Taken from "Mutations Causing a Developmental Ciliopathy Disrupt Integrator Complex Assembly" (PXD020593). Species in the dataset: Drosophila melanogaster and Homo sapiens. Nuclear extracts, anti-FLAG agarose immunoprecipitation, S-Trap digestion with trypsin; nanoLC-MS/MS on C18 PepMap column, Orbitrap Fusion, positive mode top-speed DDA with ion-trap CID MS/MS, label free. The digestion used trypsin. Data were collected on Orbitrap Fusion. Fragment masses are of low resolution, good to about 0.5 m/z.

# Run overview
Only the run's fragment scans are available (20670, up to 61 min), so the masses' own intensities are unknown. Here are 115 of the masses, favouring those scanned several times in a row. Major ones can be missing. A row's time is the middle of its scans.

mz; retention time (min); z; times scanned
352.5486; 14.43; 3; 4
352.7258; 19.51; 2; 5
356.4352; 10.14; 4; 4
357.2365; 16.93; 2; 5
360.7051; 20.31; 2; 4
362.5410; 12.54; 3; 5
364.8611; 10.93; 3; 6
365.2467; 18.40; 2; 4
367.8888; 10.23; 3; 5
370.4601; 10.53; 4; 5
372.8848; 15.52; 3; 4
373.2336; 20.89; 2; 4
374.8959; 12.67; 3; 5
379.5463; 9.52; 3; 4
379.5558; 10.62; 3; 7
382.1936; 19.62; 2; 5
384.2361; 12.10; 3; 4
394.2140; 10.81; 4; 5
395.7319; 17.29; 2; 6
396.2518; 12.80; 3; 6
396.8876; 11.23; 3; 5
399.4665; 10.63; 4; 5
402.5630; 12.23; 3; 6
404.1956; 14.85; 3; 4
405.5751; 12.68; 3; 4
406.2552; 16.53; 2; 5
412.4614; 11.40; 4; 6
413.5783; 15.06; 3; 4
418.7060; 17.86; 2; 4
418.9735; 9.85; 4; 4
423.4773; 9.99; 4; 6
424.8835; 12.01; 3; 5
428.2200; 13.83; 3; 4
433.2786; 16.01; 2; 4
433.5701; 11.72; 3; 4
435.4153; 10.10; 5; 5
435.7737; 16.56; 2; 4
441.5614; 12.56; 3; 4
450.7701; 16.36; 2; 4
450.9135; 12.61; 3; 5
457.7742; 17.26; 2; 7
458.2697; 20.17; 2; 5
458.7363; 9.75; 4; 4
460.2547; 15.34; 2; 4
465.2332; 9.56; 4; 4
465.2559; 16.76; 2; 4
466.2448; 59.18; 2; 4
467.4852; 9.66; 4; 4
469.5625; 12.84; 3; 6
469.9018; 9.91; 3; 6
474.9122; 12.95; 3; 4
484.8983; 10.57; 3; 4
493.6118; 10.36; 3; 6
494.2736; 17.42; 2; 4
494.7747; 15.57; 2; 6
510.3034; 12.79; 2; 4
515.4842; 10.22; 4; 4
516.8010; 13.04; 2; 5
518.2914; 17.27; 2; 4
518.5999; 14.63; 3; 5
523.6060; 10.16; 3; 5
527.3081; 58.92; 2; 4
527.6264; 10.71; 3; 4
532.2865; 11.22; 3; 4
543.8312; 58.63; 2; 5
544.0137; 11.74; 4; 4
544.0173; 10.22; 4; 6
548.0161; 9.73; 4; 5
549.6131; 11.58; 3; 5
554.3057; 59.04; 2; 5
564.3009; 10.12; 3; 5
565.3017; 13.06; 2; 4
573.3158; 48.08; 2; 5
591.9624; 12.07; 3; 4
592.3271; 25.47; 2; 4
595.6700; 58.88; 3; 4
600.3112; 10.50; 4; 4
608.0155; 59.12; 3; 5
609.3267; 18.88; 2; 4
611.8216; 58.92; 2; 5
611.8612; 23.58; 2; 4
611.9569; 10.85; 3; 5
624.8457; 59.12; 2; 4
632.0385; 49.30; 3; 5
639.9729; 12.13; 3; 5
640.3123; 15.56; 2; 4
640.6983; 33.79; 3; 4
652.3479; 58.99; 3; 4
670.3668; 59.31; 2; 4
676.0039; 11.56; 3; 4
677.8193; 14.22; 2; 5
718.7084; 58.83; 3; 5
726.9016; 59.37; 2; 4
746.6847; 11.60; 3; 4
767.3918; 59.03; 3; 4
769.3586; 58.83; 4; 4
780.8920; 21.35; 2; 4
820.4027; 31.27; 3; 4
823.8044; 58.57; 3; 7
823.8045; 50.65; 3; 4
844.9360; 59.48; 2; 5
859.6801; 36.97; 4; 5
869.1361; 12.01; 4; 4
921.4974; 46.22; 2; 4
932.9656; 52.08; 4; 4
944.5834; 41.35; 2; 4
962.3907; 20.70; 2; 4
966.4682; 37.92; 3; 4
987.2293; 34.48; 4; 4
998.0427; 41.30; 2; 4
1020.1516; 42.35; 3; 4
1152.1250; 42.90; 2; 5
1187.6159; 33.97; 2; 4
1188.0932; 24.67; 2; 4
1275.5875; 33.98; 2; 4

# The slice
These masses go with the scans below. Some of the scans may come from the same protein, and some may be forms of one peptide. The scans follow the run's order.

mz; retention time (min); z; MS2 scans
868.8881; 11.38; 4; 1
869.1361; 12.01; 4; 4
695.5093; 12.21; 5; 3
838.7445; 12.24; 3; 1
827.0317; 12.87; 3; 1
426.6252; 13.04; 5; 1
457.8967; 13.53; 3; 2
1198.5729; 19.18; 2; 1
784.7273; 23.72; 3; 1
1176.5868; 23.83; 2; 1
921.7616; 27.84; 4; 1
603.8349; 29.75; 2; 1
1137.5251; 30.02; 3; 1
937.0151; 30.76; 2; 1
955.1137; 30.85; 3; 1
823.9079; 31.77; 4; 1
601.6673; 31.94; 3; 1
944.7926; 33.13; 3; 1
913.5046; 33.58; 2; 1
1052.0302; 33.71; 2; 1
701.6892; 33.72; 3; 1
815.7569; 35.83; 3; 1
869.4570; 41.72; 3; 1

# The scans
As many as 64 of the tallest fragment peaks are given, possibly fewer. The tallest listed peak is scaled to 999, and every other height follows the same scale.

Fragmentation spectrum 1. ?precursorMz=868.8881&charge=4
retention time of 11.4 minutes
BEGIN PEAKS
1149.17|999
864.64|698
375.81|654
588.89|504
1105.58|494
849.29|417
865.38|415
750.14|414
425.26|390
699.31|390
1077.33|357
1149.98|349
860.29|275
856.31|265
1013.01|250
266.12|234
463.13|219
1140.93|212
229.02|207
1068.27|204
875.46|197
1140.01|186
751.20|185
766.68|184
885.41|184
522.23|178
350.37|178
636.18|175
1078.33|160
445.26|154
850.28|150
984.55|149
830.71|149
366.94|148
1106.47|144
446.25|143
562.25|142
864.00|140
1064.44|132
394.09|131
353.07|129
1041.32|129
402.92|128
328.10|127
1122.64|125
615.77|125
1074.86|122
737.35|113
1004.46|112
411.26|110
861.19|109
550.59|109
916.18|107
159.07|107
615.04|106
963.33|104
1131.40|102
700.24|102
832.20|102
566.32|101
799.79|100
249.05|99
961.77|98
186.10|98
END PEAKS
Labelled peaks: 159.07 -> imm(W) | 266.12 -> b2 | 375.81 -> b6++ | 394.09 -> b3 | 425.26 -> b7++ | 463.13 -> y4 | 522.23 -> b4 | 562.25 -> y5 | 588.89 -> b11++ | 636.18 -> b5 | 699.31 -> y6 | 700.24 -> y6 isotope | 750.14 -> b6 | 751.20 -> b6 isotope | 849.29 -> b7 | 850.28 -> b7 isotope | 856.31 -> b18-H2O++ or y25+++ | 864.64 -> p-H2O++++ | 865.38 -> b18++ | 885.41 -> y7 | 963.33 -> b9 | 984.55 -> y17++ or y29+++ | 1013.01 -> y18++ | 1077.33 -> b10 or y20++ | 1105.58 -> y21++ | 1122.64 -> b23++ | 1140.01 -> y22-H2O++ | 1149.17 -> y22++
Rank 1: HQQQNNVGGNVSGGAGHSNGNNDENTWHVQTSK - 0.99
Protein: Eukaryotic translation initiation factor 4G1, isoform A (eIF4G1, O61380)

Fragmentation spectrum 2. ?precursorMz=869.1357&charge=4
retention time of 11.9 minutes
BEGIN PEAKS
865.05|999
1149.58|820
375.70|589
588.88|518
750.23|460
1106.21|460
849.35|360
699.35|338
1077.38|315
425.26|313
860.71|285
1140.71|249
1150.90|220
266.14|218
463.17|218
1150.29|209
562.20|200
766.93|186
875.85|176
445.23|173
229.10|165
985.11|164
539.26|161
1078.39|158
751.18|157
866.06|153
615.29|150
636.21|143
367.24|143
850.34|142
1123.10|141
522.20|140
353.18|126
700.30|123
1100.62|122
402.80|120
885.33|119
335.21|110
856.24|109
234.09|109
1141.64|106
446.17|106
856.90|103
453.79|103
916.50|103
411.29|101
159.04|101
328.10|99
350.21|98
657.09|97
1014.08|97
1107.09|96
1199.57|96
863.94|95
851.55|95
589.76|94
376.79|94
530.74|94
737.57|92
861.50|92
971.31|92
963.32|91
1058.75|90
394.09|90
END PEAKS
Against scan 1, the neutral mass is about 0.99 Da heavier. Shared peaks include scan 1's b9, b11++, b23++, y4, y5, y6, y7 and y22++.
Labelled peaks: 159.04 -> imm(W) | 234.09 -> y2 | 266.14 -> b2 | 335.21 -> y3 | 350.21 -> y6++ | 375.70 -> b6++ | 394.09 -> b3 | 425.26 -> b7++ | 453.79 -> b8++ | 463.17 -> y4 | 522.20 -> b4 | 539.26 -> b10++ | 562.20 -> y5 | 588.88 -> b11++ | 615.29 -> y10++ | 636.21 -> b5 | 699.35 -> y6 | 700.30 -> y6 isotope | 750.23 -> b6 | 751.18 -> b6 isotope | 766.93 -> y22+++ | 849.35 -> b7 | 850.34 -> b7 isotope | 885.33 -> y7 | 916.50 -> y16++ | 963.32 -> b9 | 1077.38 -> b10 or y20++ | 1100.62 -> y9 | 1106.21 -> y21++ | 1123.10 -> b23++ | 1149.58 -> y22++
Rank 1: HQQQNNVGGNVSGGAGHSN[Deamidated]GNNDENTWHVQTSK - 0.60 / HQQQNNVGGNVSGGAGHSNGNN[Deamidated]DENTWHVQTSK - 0.15 / HQQQNNVGGNVSGGAGHSNGN[Deamidated]NDENTWHVQTSK - 0.15
Protein: Eukaryotic translation initiation factor 4G1, isoform A (eIF4G1, O61380)

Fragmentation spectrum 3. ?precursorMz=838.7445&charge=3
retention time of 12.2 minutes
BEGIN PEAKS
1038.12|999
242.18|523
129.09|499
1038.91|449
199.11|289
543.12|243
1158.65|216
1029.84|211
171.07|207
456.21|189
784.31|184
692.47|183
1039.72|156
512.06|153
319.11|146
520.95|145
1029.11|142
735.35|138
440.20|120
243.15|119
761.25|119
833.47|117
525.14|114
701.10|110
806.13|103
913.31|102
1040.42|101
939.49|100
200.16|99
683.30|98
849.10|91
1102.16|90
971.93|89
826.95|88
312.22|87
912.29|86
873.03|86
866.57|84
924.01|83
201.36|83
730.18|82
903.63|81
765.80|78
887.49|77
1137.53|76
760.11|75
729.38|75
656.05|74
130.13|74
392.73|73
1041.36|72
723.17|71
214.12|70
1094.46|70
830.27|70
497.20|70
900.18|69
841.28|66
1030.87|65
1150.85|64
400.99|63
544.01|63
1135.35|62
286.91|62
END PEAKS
Labelled peaks: 171.07 -> a2 | 199.11 -> b2 | 214.12 -> y2-H2O | 312.22 -> b3 | 319.11 -> y3 | 392.73 -> y7++ | 440.20 -> b4 | 456.21 -> y4 | 520.95 -> y9++ | 525.14 -> y5-H2O | 543.12 -> y5 | 544.01 -> y5 isotope | 692.47 -> y21+++ | 765.80 -> y15++ | 784.31 -> y7 | 912.29 -> y8 | 1029.11 -> y21-H2O++ | 1029.84 -> b21++ or y21-NH3++ | 1038.12 -> y21++ | 1040.42 -> y9 | 1041.36 -> y9 isotope | 1102.16 -> y22++ | 1137.53 -> y10-H2O | 1158.65 -> y23++ or b12
Rank 1: VVLKPTSN[Deamidated]GSSSSGGDQQQLSHSGR - 0.75
Protein: LD29862p (Q4QQB6), if the peptide is right

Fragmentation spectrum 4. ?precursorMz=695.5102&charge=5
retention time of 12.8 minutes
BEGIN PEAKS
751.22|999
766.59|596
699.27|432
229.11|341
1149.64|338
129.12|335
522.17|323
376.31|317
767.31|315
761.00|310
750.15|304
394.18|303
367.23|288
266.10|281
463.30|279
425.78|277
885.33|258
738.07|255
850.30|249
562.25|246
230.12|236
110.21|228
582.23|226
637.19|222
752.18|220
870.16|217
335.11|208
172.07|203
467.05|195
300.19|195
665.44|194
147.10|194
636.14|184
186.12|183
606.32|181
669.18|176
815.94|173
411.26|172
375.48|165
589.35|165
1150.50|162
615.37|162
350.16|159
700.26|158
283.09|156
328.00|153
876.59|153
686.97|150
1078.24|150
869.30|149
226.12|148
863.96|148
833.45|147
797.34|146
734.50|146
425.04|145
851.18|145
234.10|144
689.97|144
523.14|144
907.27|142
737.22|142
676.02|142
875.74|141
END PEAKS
Labelled peaks: 129.12 -> y1-H2O | 147.10 -> y1 | 234.10 -> y2 | 266.10 -> b2 | 335.11 -> y3 | 350.16 -> y6++ | 376.31 -> b6++ | 394.18 -> b3 | 425.78 -> b7++ | 463.30 -> y4 | 522.17 -> b4 | 523.14 -> b4 isotope | 562.25 -> y5 | 589.35 -> b11++ | 615.37 -> y10++ | 637.19 -> b5 | 689.97 -> b14++ | 699.27 -> y6 | 700.26 -> y6 isotope | 751.22 -> b6 | 752.18 -> b6 isotope | 766.59 -> y22+++ | 850.30 -> b7 | 851.18 -> b7 isotope | 885.33 -> y7 | 907.27 -> b8
Rank 1: HQQQN[Deamidated]NVGGNVSGGAGHSNGNNDENTWHVQTSK - 0.45 / HQQQNN[Deamidated]VGGNVSGGAGHSNGNNDENTWHVQTSK - 0.35 / HQQQ[Deamidated]NNVGGNVSGGAGHSNGNNDENTWHVQTSK - 0.15
Protein: Eukaryotic translation initiation factor 4G1, isoform A (eIF4G1, O61380)

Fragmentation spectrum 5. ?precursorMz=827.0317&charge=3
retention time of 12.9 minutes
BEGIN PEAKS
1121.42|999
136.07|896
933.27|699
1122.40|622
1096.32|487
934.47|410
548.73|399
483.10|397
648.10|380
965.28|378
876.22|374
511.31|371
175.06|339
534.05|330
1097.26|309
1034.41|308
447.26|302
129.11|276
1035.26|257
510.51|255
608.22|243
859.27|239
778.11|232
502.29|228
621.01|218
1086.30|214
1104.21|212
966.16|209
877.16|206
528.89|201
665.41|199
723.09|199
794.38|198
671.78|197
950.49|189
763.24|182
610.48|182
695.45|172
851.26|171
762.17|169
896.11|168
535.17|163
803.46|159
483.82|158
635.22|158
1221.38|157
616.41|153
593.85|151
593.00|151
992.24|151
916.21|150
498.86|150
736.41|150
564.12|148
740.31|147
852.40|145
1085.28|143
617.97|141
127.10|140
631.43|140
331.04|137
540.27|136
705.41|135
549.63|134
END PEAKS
Labelled peaks: 136.07 -> imm(Y) | 175.06 -> y1 | 331.04 -> b3 | 447.26 -> y4 | 483.10 -> b9++ | 534.05 -> y5 | 548.73 -> b10++ | 635.22 -> b6-NH3 | 648.10 -> y6 | 723.09 -> b7 or b13++ | 762.17 -> y7 | 803.46 -> y22+++ | 851.26 -> b8 | 859.27 -> b16++ or y8-NH3 | 876.22 -> y8 | 877.16 -> y8 isotope | 916.21 -> b17++ or y9-NH3 | 933.27 -> y9 | 965.28 -> b9 | 966.16 -> b9 isotope | 1034.41 -> y10 | 1035.26 -> y10 isotope | 1096.32 -> b10 | 1097.26 -> b10 isotope | 1121.42 -> y11 | 1122.40 -> y11 isotope
Rank 1: AMQPHSAQNMYVSTGNNNSGNTR - 0.99
Protein: Eukaryotic translation initiation factor 4G1, isoform A (eIF4G1, O61380)

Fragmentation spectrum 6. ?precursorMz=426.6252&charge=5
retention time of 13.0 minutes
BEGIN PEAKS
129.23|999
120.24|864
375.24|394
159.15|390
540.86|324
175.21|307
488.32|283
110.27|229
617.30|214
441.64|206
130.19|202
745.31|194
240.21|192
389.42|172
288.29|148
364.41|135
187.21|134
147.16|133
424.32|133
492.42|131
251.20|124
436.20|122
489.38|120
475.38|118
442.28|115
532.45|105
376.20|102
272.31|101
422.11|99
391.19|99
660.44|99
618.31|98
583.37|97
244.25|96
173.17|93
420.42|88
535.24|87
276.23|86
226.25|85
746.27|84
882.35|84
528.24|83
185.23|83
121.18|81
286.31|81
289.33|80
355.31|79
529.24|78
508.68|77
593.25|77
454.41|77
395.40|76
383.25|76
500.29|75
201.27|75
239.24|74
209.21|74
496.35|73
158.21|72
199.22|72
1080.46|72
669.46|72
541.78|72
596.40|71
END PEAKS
Labelled peaks: 110.27 -> imm(H) | 120.24 -> imm(F) | 158.21 -> y1-NH3 | 175.21 -> y1 | 276.23 -> b2 | 288.29 -> y2 | 375.24 -> y3 | 376.20 -> y3 isotope | 391.19 -> b3 | 488.32 -> y4 | 489.38 -> y4 isotope | 492.42 -> y8++ | 508.68 -> y13+++ | 540.86 -> y9++ | 617.30 -> y5 | 618.31 -> y5 isotope | 669.46 -> y11++ | 745.31 -> y6 | 746.27 -> y6 isotope | 882.35 -> y7 | 1080.46 -> y9
Rank 1: FKDSQSVEKPTHQELSLR - 0.99
Protein: Eukaryotic translation initiation factor 4G1, isoform A (eIF4G1, O61380)

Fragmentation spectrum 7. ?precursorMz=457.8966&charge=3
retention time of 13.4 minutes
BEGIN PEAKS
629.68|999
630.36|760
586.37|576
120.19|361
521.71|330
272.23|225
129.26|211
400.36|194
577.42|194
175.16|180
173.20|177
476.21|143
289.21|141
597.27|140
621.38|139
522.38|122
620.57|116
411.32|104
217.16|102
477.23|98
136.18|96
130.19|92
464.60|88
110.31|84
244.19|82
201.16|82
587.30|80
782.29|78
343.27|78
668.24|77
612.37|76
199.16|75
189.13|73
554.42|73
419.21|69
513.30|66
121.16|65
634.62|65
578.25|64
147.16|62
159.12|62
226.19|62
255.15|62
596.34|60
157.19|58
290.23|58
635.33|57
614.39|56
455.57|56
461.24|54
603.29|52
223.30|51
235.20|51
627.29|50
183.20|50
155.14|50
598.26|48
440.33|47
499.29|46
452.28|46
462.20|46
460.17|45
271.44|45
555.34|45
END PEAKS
Labelled peaks: 159.12 -> imm(W) | 173.20 -> a2 | 175.16 -> y1 | 183.20 -> b2-H2O | 201.16 -> b2 | 255.15 -> y2-NH3 | 272.23 -> y2 | 343.27 -> y5++ | 400.36 -> y6++ | 411.32 -> y3-NH3 | 464.60 -> y7++ | 521.71 -> y8++ | 577.42 -> y9-H2O++ | 586.37 -> y9++ | 597.27 -> y4-NH3 | 598.26 -> y4-NH3 isotope | 614.39 -> y4 | 629.68 -> y10++
Rank 1: LSENENAWRPR - 0.99
Protein: Eukaryotic translation initiation factor 4G1, isoform A (eIF4G1, O61380)

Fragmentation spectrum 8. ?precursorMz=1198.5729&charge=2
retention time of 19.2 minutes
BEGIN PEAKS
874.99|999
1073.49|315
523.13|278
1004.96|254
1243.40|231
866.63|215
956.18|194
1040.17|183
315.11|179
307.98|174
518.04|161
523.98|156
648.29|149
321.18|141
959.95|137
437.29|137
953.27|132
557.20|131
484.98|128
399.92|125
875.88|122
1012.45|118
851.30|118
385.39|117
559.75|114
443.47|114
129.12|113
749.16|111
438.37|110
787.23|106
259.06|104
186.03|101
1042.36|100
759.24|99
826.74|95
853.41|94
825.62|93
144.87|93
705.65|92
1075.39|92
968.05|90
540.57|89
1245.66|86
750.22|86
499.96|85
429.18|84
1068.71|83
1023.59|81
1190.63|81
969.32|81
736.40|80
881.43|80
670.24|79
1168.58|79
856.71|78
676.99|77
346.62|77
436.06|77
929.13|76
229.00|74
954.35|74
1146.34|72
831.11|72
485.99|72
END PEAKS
Labelled peaks: 129.12 -> y1-H2O | 144.87 -> a2 | 321.18 -> y3 | 436.06 -> y4 | 518.04 -> b5 | 523.13 -> y5 | 749.16 -> y7 | 1073.49 -> y10 | 1168.58 -> b11-H2O
Rank 1: ATEESMPPNQTHPNLLISDSSK - 0.90
Protein: Eukaryotic translation initiation factor 4G1, isoform A (eIF4G1, O61380)

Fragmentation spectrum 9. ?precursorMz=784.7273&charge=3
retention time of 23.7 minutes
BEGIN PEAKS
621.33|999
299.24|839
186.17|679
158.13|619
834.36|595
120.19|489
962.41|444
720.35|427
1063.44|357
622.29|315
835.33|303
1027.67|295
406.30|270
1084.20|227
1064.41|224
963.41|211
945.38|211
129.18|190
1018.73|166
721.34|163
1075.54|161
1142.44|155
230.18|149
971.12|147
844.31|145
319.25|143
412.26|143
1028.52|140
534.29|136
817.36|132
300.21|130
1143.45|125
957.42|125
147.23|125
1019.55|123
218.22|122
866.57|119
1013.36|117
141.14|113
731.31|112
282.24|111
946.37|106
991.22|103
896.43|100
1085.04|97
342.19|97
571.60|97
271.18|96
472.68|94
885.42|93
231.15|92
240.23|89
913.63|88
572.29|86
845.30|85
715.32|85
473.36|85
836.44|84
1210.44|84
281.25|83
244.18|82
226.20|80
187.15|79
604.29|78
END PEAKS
Labelled peaks: 120.19 -> imm(F) | 147.23 -> y1 | 158.13 -> a2 | 186.17 -> b2 | 218.22 -> y2 | 271.18 -> a3 | 299.24 -> b3 | 319.25 -> y3 | 406.30 -> y4 | 412.26 -> b4 | 534.29 -> y5 | 604.29 -> y6-NH3 | 621.33 -> y6 | 622.29 -> y6 isotope | 720.35 -> y7 | 721.34 -> y7 isotope | 817.36 -> y8-NH3 or b14++ | 834.36 -> y8 | 835.33 -> y8 isotope | 866.57 -> b15++ | 885.42 -> b8 | 913.63 -> y16++ | 945.38 -> y9-NH3 | 946.37 -> y9-NH3 isotope | 962.41 -> y9 | 963.41 -> y9 isotope | 971.12 -> y17++ | 1013.36 -> b9 | 1027.67 -> y18++ | 1063.44 -> y10 | 1064.41 -> y10 isotope | 1084.20 -> y19++ | 1142.44 -> b10 | 1143.45 -> b10 isotope | 1210.44 -> y11
Rank 1: NALLDKTEQEFTQNVSQSTAK - 0.99
Protein: Eukaryotic translation initiation factor 4G1, isoform A (eIF4G1, O61380)

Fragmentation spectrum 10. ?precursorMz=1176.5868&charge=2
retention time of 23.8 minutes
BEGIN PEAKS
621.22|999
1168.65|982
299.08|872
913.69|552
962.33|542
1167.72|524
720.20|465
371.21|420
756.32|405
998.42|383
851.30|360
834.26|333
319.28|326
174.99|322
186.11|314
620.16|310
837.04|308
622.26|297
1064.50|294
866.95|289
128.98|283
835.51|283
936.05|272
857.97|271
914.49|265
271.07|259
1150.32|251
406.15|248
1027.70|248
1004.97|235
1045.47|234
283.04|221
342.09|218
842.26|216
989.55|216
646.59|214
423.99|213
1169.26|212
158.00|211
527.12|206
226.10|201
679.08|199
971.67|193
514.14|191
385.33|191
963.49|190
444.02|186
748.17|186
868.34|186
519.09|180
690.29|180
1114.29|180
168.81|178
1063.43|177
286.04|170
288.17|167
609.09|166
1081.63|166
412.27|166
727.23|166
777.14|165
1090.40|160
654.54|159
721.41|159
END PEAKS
The same neutral mass as scan 9, in a different charge state and at about the same time. The peaks in common include that scan's y4, y6, y7, y8, y9, y10, y16++ and y18++.
Labelled peaks: 128.98 -> y1-H2O | 158.00 -> a2 | 186.11 -> b2 | 271.07 -> a3 | 299.08 -> b3 | 319.28 -> y3 | 406.15 -> y4 | 412.27 -> b4 | 527.12 -> b5 | 621.22 -> y6 | 622.26 -> y6 isotope | 720.20 -> y7 | 756.32 -> b7 | 834.26 -> y8 | 868.34 -> b8-NH3 | 913.69 -> y16++ | 962.33 -> y9 | 963.49 -> y9 isotope | 1027.70 -> y18++ | 1045.47 -> y10-H2O | 1063.43 -> y10 | 1167.72 -> p-H2O++
Rank 1: NALLDKTEQEFTQNVSQSTAK - 0.99
Protein: Eukaryotic translation initiation factor 4G1, isoform A (eIF4G1, O61380)

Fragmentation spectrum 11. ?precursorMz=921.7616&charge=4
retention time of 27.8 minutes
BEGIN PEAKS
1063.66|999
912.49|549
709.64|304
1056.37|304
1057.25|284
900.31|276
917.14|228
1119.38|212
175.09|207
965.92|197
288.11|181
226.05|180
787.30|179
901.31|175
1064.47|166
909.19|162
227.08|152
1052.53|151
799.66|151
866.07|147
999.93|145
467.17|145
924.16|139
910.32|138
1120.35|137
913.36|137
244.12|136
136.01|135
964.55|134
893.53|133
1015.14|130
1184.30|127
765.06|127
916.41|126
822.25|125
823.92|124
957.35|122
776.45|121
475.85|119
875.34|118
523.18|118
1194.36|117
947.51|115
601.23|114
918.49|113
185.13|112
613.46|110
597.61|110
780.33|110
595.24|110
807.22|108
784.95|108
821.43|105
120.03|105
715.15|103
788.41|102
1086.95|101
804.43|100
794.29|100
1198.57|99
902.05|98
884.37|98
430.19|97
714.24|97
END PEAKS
Labelled peaks: 244.12 -> y2 | 430.19 -> y4 | 523.18 -> b5 | 709.64 -> y19+++ | 776.45 -> b8-H2O | 893.53 -> b9 | 947.51 -> b10-NH3 | 964.55 -> b10 | 1015.14 -> y18++ | 1063.66 -> y19++ | 1194.36 -> b22++
Rank 1: VPNLVVATVAPQLQQPPLQQHQQQQTSPVVVSPK - 0.90
Protein: ubiquitinyl hydrolase 1 (Usp10, Q9W0L7)

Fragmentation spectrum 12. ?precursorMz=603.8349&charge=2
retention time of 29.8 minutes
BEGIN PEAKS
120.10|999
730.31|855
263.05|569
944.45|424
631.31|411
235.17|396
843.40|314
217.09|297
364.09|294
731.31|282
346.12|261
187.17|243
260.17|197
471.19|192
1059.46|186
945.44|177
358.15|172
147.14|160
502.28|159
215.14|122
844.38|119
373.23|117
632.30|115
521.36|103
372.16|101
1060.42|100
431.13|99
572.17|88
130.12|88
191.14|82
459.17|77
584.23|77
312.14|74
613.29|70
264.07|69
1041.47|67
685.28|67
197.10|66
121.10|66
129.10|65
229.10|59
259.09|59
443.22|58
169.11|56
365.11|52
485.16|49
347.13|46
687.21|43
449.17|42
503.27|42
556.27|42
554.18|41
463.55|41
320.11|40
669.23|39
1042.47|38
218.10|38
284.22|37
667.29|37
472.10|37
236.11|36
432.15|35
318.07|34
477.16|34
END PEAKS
Labelled peaks: 129.10 -> y1-H2O | 130.12 -> y1-NH3 | 147.14 -> y1 | 235.17 -> a2 | 260.17 -> y2 | 263.05 -> b2 | 346.12 -> b3-H2O | 364.09 -> b3 | 365.11 -> b3 isotope | 373.23 -> y3 | 449.17 -> a4 | 459.17 -> b4-H2O | 477.16 -> b4 | 485.16 -> y4-NH3 | 502.28 -> y4 | 503.27 -> y4 isotope | 521.36 -> y9-H2O++ | 613.29 -> y5-H2O | 631.31 -> y5 | 632.30 -> y5 isotope | 687.21 -> b6-H2O | 730.31 -> y6 | 731.31 -> y6 isotope | 843.40 -> y7 | 844.38 -> y7 isotope | 944.45 -> y8 | 945.44 -> y8 isotope | 1041.47 -> y9-H2O | 1059.46 -> y9
Rank 1: FDTLVEEIIK - 0.99
Protein: Eukaryotic translation initiation factor 4G1, isoform A (eIF4G1, O61380)

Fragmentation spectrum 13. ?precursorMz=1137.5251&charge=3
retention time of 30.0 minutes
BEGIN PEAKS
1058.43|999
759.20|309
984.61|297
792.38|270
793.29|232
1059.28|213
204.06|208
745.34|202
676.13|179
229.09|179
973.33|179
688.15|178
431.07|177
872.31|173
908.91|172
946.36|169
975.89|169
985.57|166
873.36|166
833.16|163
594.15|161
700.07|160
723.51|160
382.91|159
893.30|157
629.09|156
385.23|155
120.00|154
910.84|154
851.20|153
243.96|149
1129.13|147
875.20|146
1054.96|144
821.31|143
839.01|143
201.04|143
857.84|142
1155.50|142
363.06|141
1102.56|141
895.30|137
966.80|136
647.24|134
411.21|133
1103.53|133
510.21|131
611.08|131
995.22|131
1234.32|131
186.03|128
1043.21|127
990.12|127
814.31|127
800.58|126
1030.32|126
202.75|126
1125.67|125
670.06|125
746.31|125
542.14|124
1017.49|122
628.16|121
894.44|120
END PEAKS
Labelled peaks: 201.04 -> a2 | 229.09 -> b2 | 431.07 -> y3 | 542.14 -> y4-H2O | 628.16 -> b6-H2O | 629.09 -> b6-NH3 | 688.15 -> y5 | 745.34 -> b7 | 746.31 -> b7 isotope | 759.20 -> y6 | 792.38 -> y15++ | 821.31 -> y16++ | 872.31 -> y7 | 973.33 -> y8 | 984.61 -> y19++
Rank 1: DLSSDQVEDPIDEPMVGPNAAGAETLAQEQQR - 0.90
Protein: Large proline-rich protein BAG6 (clone 2.45, B7Z0D3)

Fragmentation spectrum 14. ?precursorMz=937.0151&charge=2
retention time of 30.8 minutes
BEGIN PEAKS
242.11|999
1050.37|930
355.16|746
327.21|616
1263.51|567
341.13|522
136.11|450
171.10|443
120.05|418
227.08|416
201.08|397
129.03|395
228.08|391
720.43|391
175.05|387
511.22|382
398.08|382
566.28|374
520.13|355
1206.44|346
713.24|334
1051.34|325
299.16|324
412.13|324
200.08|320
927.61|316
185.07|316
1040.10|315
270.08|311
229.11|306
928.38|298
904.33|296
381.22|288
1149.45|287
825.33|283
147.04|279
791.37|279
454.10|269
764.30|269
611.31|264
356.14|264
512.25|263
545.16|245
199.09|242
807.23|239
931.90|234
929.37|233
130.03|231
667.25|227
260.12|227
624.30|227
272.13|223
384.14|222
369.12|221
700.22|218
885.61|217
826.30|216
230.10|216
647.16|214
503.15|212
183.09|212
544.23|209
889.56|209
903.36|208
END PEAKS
Labelled peaks: 171.10 -> b2 | 175.05 -> y1 | 242.11 -> b3 | 355.16 -> b4 | 356.14 -> b4 isotope | 454.10 -> b5 | 503.15 -> y4-NH3 | 511.22 -> b6 | 520.13 -> y4 | 667.25 -> b8 | 807.23 -> y7 | 927.61 -> p-H2O++ | 1050.37 -> y10 | 1051.34 -> y10 isotope | 1149.45 -> y11 | 1206.44 -> y12 | 1263.51 -> y13
Rank 1: AVAIVGVGGVGSVTADMLTR - 0.99
Protein: Ubiquitin-like modifier-activating enzyme 5 (Uba5, Q9VYY3)

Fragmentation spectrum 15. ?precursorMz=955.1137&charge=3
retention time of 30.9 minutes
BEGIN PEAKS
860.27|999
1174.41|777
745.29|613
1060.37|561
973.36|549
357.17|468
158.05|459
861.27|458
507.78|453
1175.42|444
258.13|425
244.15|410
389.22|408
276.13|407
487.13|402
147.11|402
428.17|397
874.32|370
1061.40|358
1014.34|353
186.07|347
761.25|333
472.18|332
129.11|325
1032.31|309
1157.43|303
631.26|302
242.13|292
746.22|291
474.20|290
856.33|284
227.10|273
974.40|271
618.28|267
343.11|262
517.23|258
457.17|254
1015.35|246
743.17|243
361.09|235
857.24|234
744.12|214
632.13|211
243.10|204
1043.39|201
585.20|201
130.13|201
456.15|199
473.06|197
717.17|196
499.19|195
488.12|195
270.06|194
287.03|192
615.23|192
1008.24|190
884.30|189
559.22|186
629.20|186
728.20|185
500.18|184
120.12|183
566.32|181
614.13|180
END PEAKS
Labelled peaks: 129.11 -> y1-H2O | 147.11 -> y1 | 158.05 -> a2 | 186.07 -> b2 | 270.06 -> b3-NH3 | 276.13 -> y2 | 287.03 -> b3 | 389.22 -> y3 | 487.13 -> y8++ | 499.19 -> y4-H2O | 517.23 -> y4 | 614.13 -> b6-H2O or y5-NH3 | 615.23 -> b6-NH3 | 631.26 -> y5 | 728.20 -> y6-NH3 | 743.17 -> b7-H2O | 745.29 -> y6 | 746.22 -> y6 isotope | 761.25 -> b7 | 856.33 -> b8-H2O | 860.27 -> y7 | 861.27 -> y7 isotope | 874.32 -> b8 | 973.36 -> y8 | 974.40 -> y8 isotope | 1014.34 -> b10-H2O | 1015.35 -> b10-H2O isotope | 1032.31 -> b10 | 1060.37 -> y9 | 1061.40 -> y9 isotope | 1174.41 -> y10 | 1175.42 -> y10 isotope
Rank 1: NATDETEISAMALQDVNSLDNNQIEK - 0.99
Protein: Eukaryotic translation initiation factor 4G1, isoform A (eIF4G1, O61380)

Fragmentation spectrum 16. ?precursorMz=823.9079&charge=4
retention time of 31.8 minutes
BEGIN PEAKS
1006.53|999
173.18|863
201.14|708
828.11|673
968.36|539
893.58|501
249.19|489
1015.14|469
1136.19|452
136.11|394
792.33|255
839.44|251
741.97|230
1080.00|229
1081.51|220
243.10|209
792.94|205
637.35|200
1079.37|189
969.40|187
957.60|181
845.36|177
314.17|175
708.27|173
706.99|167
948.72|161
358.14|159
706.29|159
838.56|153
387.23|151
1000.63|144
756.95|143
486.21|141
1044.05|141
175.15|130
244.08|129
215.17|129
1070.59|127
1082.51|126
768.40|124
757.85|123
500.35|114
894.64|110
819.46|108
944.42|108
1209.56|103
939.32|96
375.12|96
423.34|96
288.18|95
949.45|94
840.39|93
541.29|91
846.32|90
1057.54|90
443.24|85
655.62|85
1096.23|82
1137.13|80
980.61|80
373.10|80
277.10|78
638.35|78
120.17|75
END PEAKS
Labelled peaks: 136.11 -> imm(Y) | 175.15 -> y1 | 249.19 -> a2 | 277.10 -> b2 | 423.34 -> y7++ | 708.27 -> y6 | 756.95 -> y13++ | 838.56 -> y14++ | 845.36 -> y7 | 846.32 -> y7 isotope | 944.42 -> y8 | 1006.53 -> y25+++ | 1044.05 -> y26+++ | 1057.54 -> y9 | 1096.23 -> y18++
Rank 1: YIDSNEDHQLEC[Carbamidomethyl]LYTLQLLVHGLEHPR - 0.99
Protein: Eukaryotic translation initiation factor 4G1, isoform A (eIF4G1, O61380)

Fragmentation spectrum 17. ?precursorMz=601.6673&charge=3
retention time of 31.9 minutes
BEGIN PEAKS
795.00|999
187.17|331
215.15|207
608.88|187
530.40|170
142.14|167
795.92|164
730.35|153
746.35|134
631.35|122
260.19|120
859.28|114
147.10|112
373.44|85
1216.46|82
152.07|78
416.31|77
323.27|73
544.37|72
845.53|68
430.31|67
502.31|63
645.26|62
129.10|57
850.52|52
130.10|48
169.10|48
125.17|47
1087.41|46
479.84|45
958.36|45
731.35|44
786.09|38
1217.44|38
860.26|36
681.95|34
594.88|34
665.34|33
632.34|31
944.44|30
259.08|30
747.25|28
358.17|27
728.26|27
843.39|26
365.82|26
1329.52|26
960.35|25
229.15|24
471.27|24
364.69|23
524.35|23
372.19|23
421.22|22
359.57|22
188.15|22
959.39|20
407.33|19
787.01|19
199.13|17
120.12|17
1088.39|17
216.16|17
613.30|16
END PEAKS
Compared with scan 12, the neutral mass is about 596.32 Da heavier. The peaks in common include that scan's y1, y2, y4, y5, y6, y7 and y8. Moved by the same mass: scan 12's b2 to 859.28 (b7 here), b3 to 960.35 (b8 here).
Labelled peaks: 120.12 -> imm(F) | 129.10 -> y1-H2O | 147.10 -> y1 | 187.17 -> a2 | 215.15 -> b2 | 260.19 -> y2 | 365.82 -> y6++ | 421.22 -> b7-H2O++ | 430.31 -> b7++ | 502.31 -> y4 | 530.40 -> y9++ | 594.88 -> y10-H2O++ | 631.35 -> y5 | 632.34 -> y5 isotope | 681.95 -> y11++ | 730.35 -> y6 | 731.35 -> y6 isotope | 746.35 -> y12++ | 795.00 -> y13++ | 843.39 -> y7 | 845.53 -> y14++ | 859.28 -> b7 | 860.26 -> b7 isotope | 944.44 -> y8 | 960.35 -> b8
Rank 1: LTPERFDTLVEEIIK - 0.99
Protein: Eukaryotic translation initiation factor 4G1, isoform A (eIF4G1, O61380)

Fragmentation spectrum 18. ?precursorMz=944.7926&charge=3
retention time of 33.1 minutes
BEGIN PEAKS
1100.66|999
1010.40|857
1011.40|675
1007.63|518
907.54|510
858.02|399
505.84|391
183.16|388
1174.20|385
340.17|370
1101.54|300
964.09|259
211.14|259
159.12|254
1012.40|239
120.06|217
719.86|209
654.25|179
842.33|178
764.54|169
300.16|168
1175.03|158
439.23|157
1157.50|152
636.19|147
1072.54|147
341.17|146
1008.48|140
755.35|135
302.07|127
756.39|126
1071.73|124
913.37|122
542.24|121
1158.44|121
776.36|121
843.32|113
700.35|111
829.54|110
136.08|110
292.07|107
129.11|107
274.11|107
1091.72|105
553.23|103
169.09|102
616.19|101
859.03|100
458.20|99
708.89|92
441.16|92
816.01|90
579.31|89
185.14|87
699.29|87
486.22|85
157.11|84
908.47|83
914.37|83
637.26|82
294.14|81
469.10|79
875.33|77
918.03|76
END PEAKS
Labelled peaks: 120.06 -> imm(F) | 136.08 -> imm(Y) | 157.11 -> a2 or y1-H2O | 159.12 -> imm(W) | 185.14 -> b2 | 300.16 -> b3 | 458.20 -> a4 | 469.10 -> b4-NH3 | 486.22 -> b4 | 719.86 -> y11++ | 776.36 -> y12++ | 858.02 -> y13++ | 907.54 -> y14++ | 964.09 -> y15++ | 1007.63 -> y16++ | 1100.66 -> y18++ | 1174.20 -> y19++
Rank 1: ALDWFGESLVYLPQYERPEYNSR - 0.98
Protein: Large proline-rich protein BAG6 (clone 2.45, B7Z0D3)

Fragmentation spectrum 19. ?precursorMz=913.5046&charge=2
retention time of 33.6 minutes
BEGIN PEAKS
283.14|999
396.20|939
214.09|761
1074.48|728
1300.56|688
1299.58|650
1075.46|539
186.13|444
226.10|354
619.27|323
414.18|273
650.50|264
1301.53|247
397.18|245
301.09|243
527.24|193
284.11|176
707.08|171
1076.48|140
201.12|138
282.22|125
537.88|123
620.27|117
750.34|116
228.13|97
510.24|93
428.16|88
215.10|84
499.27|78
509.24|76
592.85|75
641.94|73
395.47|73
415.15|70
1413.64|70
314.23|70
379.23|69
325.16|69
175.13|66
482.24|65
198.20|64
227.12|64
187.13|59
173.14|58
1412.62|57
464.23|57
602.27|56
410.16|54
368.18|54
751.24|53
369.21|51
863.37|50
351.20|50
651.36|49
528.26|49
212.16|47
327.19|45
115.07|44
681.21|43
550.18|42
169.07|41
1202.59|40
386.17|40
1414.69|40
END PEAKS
Labelled peaks: 175.13 -> y1 | 186.13 -> a2 | 214.09 -> b2 | 283.14 -> b3-H2O | 301.09 -> b3 | 386.17 -> a4 | 396.20 -> b4-H2O | 414.18 -> b4 | 415.15 -> b4 isotope | 499.27 -> a5 | 509.24 -> b5-H2O | 510.24 -> b5-NH3 | 527.24 -> b5 | 528.26 -> b5 isotope | 537.88 -> y9++ | 602.27 -> y5-NH3 | 619.27 -> y5 | 620.27 -> y5 isotope | 650.50 -> y11++ | 707.08 -> y12++ | 750.34 -> y6 | 751.24 -> y6 isotope | 863.37 -> y7 | 1074.48 -> y9 | 1075.46 -> y9 isotope | 1202.59 -> y10 | 1299.58 -> y11 | 1412.62 -> y12
Rank 1: NVSILPQPNLMPSFIR - 0.99
Protein: Eukaryotic translation initiation factor 4G1, isoform A (eIF4G1, O61380)

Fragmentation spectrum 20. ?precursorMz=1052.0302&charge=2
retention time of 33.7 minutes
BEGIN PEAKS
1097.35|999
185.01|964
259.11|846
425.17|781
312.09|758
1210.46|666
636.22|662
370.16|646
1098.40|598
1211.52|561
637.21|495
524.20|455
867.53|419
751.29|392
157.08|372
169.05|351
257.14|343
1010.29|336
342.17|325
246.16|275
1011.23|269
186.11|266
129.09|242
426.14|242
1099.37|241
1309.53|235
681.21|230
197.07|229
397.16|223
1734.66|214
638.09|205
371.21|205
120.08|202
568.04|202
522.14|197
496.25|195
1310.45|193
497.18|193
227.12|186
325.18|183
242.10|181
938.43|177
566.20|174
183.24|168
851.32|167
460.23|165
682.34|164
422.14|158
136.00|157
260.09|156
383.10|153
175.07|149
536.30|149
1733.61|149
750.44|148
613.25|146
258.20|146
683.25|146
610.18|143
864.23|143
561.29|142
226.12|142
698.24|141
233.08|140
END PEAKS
Labelled peaks: 120.08 -> imm(F) | 157.08 -> a2 | 175.07 -> y1 | 185.01 -> b2 | 242.10 -> b3 | 246.16 -> y2 | 342.17 -> a4 | 370.16 -> b4 | 371.21 -> b4 isotope | 522.14 -> y4 | 566.20 -> b6 | 636.22 -> y5 | 681.21 -> b7 | 751.29 -> y6 | 867.53 -> y15++ | 1010.29 -> y8 | 1011.23 -> y8 isotope | 1097.35 -> y9 | 1098.40 -> y9 isotope | 1210.46 -> y10 | 1211.52 -> y10 isotope | 1309.53 -> y11 | 1310.45 -> y11 isotope
Rank 1: IAGQPVDLVLSC[Carbamidomethyl]VDNFEAR - 0.99
Protein: Ubiquitin-like modifier-activating enzyme 5 (Uba5, Q9VYY3)

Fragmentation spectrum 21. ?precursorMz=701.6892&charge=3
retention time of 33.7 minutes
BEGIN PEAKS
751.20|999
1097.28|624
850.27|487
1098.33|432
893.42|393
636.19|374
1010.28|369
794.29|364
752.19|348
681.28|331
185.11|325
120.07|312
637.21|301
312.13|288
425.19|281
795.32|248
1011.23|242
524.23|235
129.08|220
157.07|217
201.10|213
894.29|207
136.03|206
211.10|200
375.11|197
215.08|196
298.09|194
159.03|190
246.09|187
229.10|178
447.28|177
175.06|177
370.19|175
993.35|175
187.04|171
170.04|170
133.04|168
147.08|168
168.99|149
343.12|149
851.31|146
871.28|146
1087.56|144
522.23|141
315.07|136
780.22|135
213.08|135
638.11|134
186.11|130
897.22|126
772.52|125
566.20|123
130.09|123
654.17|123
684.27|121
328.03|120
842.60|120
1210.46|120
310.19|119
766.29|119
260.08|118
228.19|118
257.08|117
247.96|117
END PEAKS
The same neutral mass as scan 20, at another charge and at about the same time. The peaks in common include that scan's y1, y2, y4, y5, y6, y8, y9 and y10.
Labelled peaks: 120.07 -> imm(F) | 157.07 -> a2 or y1-H2O | 175.06 -> y1 | 185.11 -> b2 | 246.09 -> y2 | 370.19 -> b4 | 375.11 -> y3 | 447.28 -> b9++ | 522.23 -> y4 | 566.20 -> b6 | 636.19 -> y5 | 681.28 -> b7 | 751.20 -> y6 | 752.19 -> y6 isotope | 766.29 -> a8 | 794.29 -> b8 | 850.27 -> y7 | 851.31 -> y7 isotope | 893.42 -> b9 | 894.29 -> b9 isotope | 1010.28 -> y8 | 1011.23 -> y8 isotope | 1097.28 -> y9 | 1098.33 -> y9 isotope | 1210.46 -> y10
Rank 1: IAGQPVDLVLSC[Carbamidomethyl]VDNFEAR - 0.99
Protein: Ubiquitin-like modifier-activating enzyme 5 (Uba5, Q9VYY3)

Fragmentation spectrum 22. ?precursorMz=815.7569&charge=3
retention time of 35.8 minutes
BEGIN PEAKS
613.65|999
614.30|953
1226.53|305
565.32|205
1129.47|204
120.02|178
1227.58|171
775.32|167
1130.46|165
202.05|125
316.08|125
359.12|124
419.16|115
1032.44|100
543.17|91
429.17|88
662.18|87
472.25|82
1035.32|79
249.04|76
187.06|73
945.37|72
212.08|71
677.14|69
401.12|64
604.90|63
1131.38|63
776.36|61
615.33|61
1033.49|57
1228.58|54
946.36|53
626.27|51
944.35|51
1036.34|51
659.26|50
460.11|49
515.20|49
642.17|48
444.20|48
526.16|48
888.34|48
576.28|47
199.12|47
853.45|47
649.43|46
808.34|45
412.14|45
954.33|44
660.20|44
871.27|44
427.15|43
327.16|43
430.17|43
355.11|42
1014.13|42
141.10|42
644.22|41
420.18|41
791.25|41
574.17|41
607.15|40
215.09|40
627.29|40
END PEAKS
Labelled peaks: 120.02 -> imm(F) | 202.05 -> b2 | 316.08 -> b3 | 412.14 -> b4-NH3 | 419.16 -> y3 | 420.18 -> y3 isotope | 429.17 -> b4 | 565.32 -> y10++ | 576.28 -> b5 | 613.65 -> y11++ | 644.22 -> y5-H2O | 649.43 -> y12++ | 662.18 -> y5 | 677.14 -> b6 | 775.32 -> y6 | 776.36 -> y6 isotope | 945.37 -> y8 | 946.36 -> y8 isotope | 1032.44 -> y9 | 1033.49 -> y9 isotope | 1035.32 -> b9 | 1036.34 -> b9 isotope | 1129.47 -> y10 | 1226.53 -> y11 | 1227.58 -> y11 isotope
Rank 1: SNNIFTPNFLAPPSGIINEPFR - 0.99
Protein: Large proline-rich protein BAG6 (clone 2.45, B7Z0D3)

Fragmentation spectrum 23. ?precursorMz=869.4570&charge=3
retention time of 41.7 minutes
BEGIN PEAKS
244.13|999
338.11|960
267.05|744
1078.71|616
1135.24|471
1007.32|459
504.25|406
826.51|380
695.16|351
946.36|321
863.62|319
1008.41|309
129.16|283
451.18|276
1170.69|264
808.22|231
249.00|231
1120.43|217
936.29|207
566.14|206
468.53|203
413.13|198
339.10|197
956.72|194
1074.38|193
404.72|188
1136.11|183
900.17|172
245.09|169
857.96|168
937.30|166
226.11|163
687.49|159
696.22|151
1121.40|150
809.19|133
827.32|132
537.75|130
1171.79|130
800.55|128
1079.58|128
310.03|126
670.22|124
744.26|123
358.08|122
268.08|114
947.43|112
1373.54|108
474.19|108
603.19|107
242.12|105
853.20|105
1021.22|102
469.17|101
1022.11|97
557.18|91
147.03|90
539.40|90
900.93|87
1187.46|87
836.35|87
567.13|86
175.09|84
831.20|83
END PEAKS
Labelled peaks: 147.03 -> y1 | 226.11 -> b4++ or y2-H2O | 244.13 -> y2 | 249.00 -> b2-H2O | 267.05 -> b2 | 310.03 -> a3 | 338.11 -> b3 | 404.72 -> b7++ | 451.18 -> b4 | 468.53 -> b8++ | 474.19 -> y4 | 504.25 -> b9++ | 537.75 -> y9++ | 566.14 -> b5 | 567.13 -> b5 isotope | 603.19 -> y5 | 687.49 -> y12++ | 695.16 -> b6 | 696.22 -> b6 isotope | 744.26 -> y13++ | 800.55 -> y14++ | 808.22 -> b7 | 809.19 -> b7 isotope | 826.51 -> y22+++ | 836.35 -> y15++ | 863.62 -> p-H2O+++ | 900.17 -> y16++ | 936.29 -> b8 | 946.36 -> y8 | 947.43 -> y8 isotope | 956.72 -> y17++ | 1007.32 -> b9 | 1008.41 -> b9 isotope | 1021.22 -> y18++ | 1074.38 -> y9 | 1078.71 -> y19++ | 1120.43 -> b10 | 1121.40 -> b10 isotope | 1135.24 -> y20++ | 1170.69 -> y21++ | 1187.46 -> y10 | 1373.54 -> y12
Rank 1: [Acetyl]-SHAIDELQAIIADLKTELETEPK - 0.99
Protein: Ubiquitin-like modifier-activating enzyme 5 (Uba5, Q9VYY3)

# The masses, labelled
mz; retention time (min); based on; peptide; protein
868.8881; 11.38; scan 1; HQQQNNVGGNVSGGAGHSNGNNDENTWHVQTSK; eIF4G1
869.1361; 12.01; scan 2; HQQQNNVGGNVSGGAGHSN[Deamidated]GNNDENTWHVQTSK (site uncertain); eIF4G1
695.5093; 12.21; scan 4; HQQQN[Deamidated]NVGGNVSGGAGHSNGNNDENTWHVQTSK (site uncertain); eIF4G1
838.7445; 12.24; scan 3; VVLKPTSN[Deamidated]GSSSSGGDQQQLSHSGR (uncertain); LD29862p (Q4QQB6), if the peptide is right
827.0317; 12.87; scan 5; AMQPHSAQNMYVSTGNNNSGNTR; eIF4G1
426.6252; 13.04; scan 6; FKDSQSVEKPTHQELSLR; eIF4G1
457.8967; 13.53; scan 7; LSENENAWRPR; eIF4G1
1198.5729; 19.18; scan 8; ATEESMPPNQTHPNLLISDSSK; eIF4G1
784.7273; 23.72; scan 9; NALLDKTEQEFTQNVSQSTAK; eIF4G1
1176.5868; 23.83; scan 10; NALLDKTEQEFTQNVSQSTAK; eIF4G1
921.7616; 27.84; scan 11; VPNLVVATVAPQLQQPPLQQHQQQQTSPVVVSPK; Usp10
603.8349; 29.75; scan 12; FDTLVEEIIK; eIF4G1
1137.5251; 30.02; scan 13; DLSSDQVEDPIDEPMVGPNAAGAETLAQEQQR; clone 2.45
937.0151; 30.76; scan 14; AVAIVGVGGVGSVTADMLTR; Uba5
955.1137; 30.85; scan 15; NATDETEISAMALQDVNSLDNNQIEK; eIF4G1
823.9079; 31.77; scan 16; YIDSNEDHQLEC[Carbamidomethyl]LYTLQLLVHGLEHPR; eIF4G1
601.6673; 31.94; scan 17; LTPERFDTLVEEIIK; eIF4G1
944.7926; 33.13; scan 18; ALDWFGESLVYLPQYERPEYNSR; clone 2.45
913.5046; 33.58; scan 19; NVSILPQPNLMPSFIR; eIF4G1
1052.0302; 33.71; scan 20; IAGQPVDLVLSC[Carbamidomethyl]VDNFEAR; Uba5
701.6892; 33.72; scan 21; IAGQPVDLVLSC[Carbamidomethyl]VDNFEAR; Uba5
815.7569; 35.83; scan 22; SNNIFTPNFLAPPSGIINEPFR; clone 2.45
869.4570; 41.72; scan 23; [Acetyl]-SHAIDELQAIIADLKTELETEPK; Uba5

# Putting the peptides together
- Scans 1, 2, 4, 5, 6, 7, 8, 9, 10, 12, 15, 16, 17 and 19: 11 peptides of Eukaryotic translation initiation factor 4G1, isoform A (eIF4G1, O61380). These scans cover residues 17-39, 373-394, 492-535, 643-658, 719-729, 760-774, 835-855, 1078-1110 and 1586-1612 of its 1666 residues.
- Scans 13, 18 and 22: 3 peptides of Large proline-rich protein BAG6 (clone 2.45, B7Z0D3). These scans cover residues 443-464, 552-583 and 1012-1034 of its 1346 residues.
- Scans 14, 20, 21 and 23: 3 peptides of Ubiquitin-like modifier-activating enzyme 5 (Uba5, Q9VYY3). These scans cover residues 2-24, 75-94 and 170-188 of its 404 residues.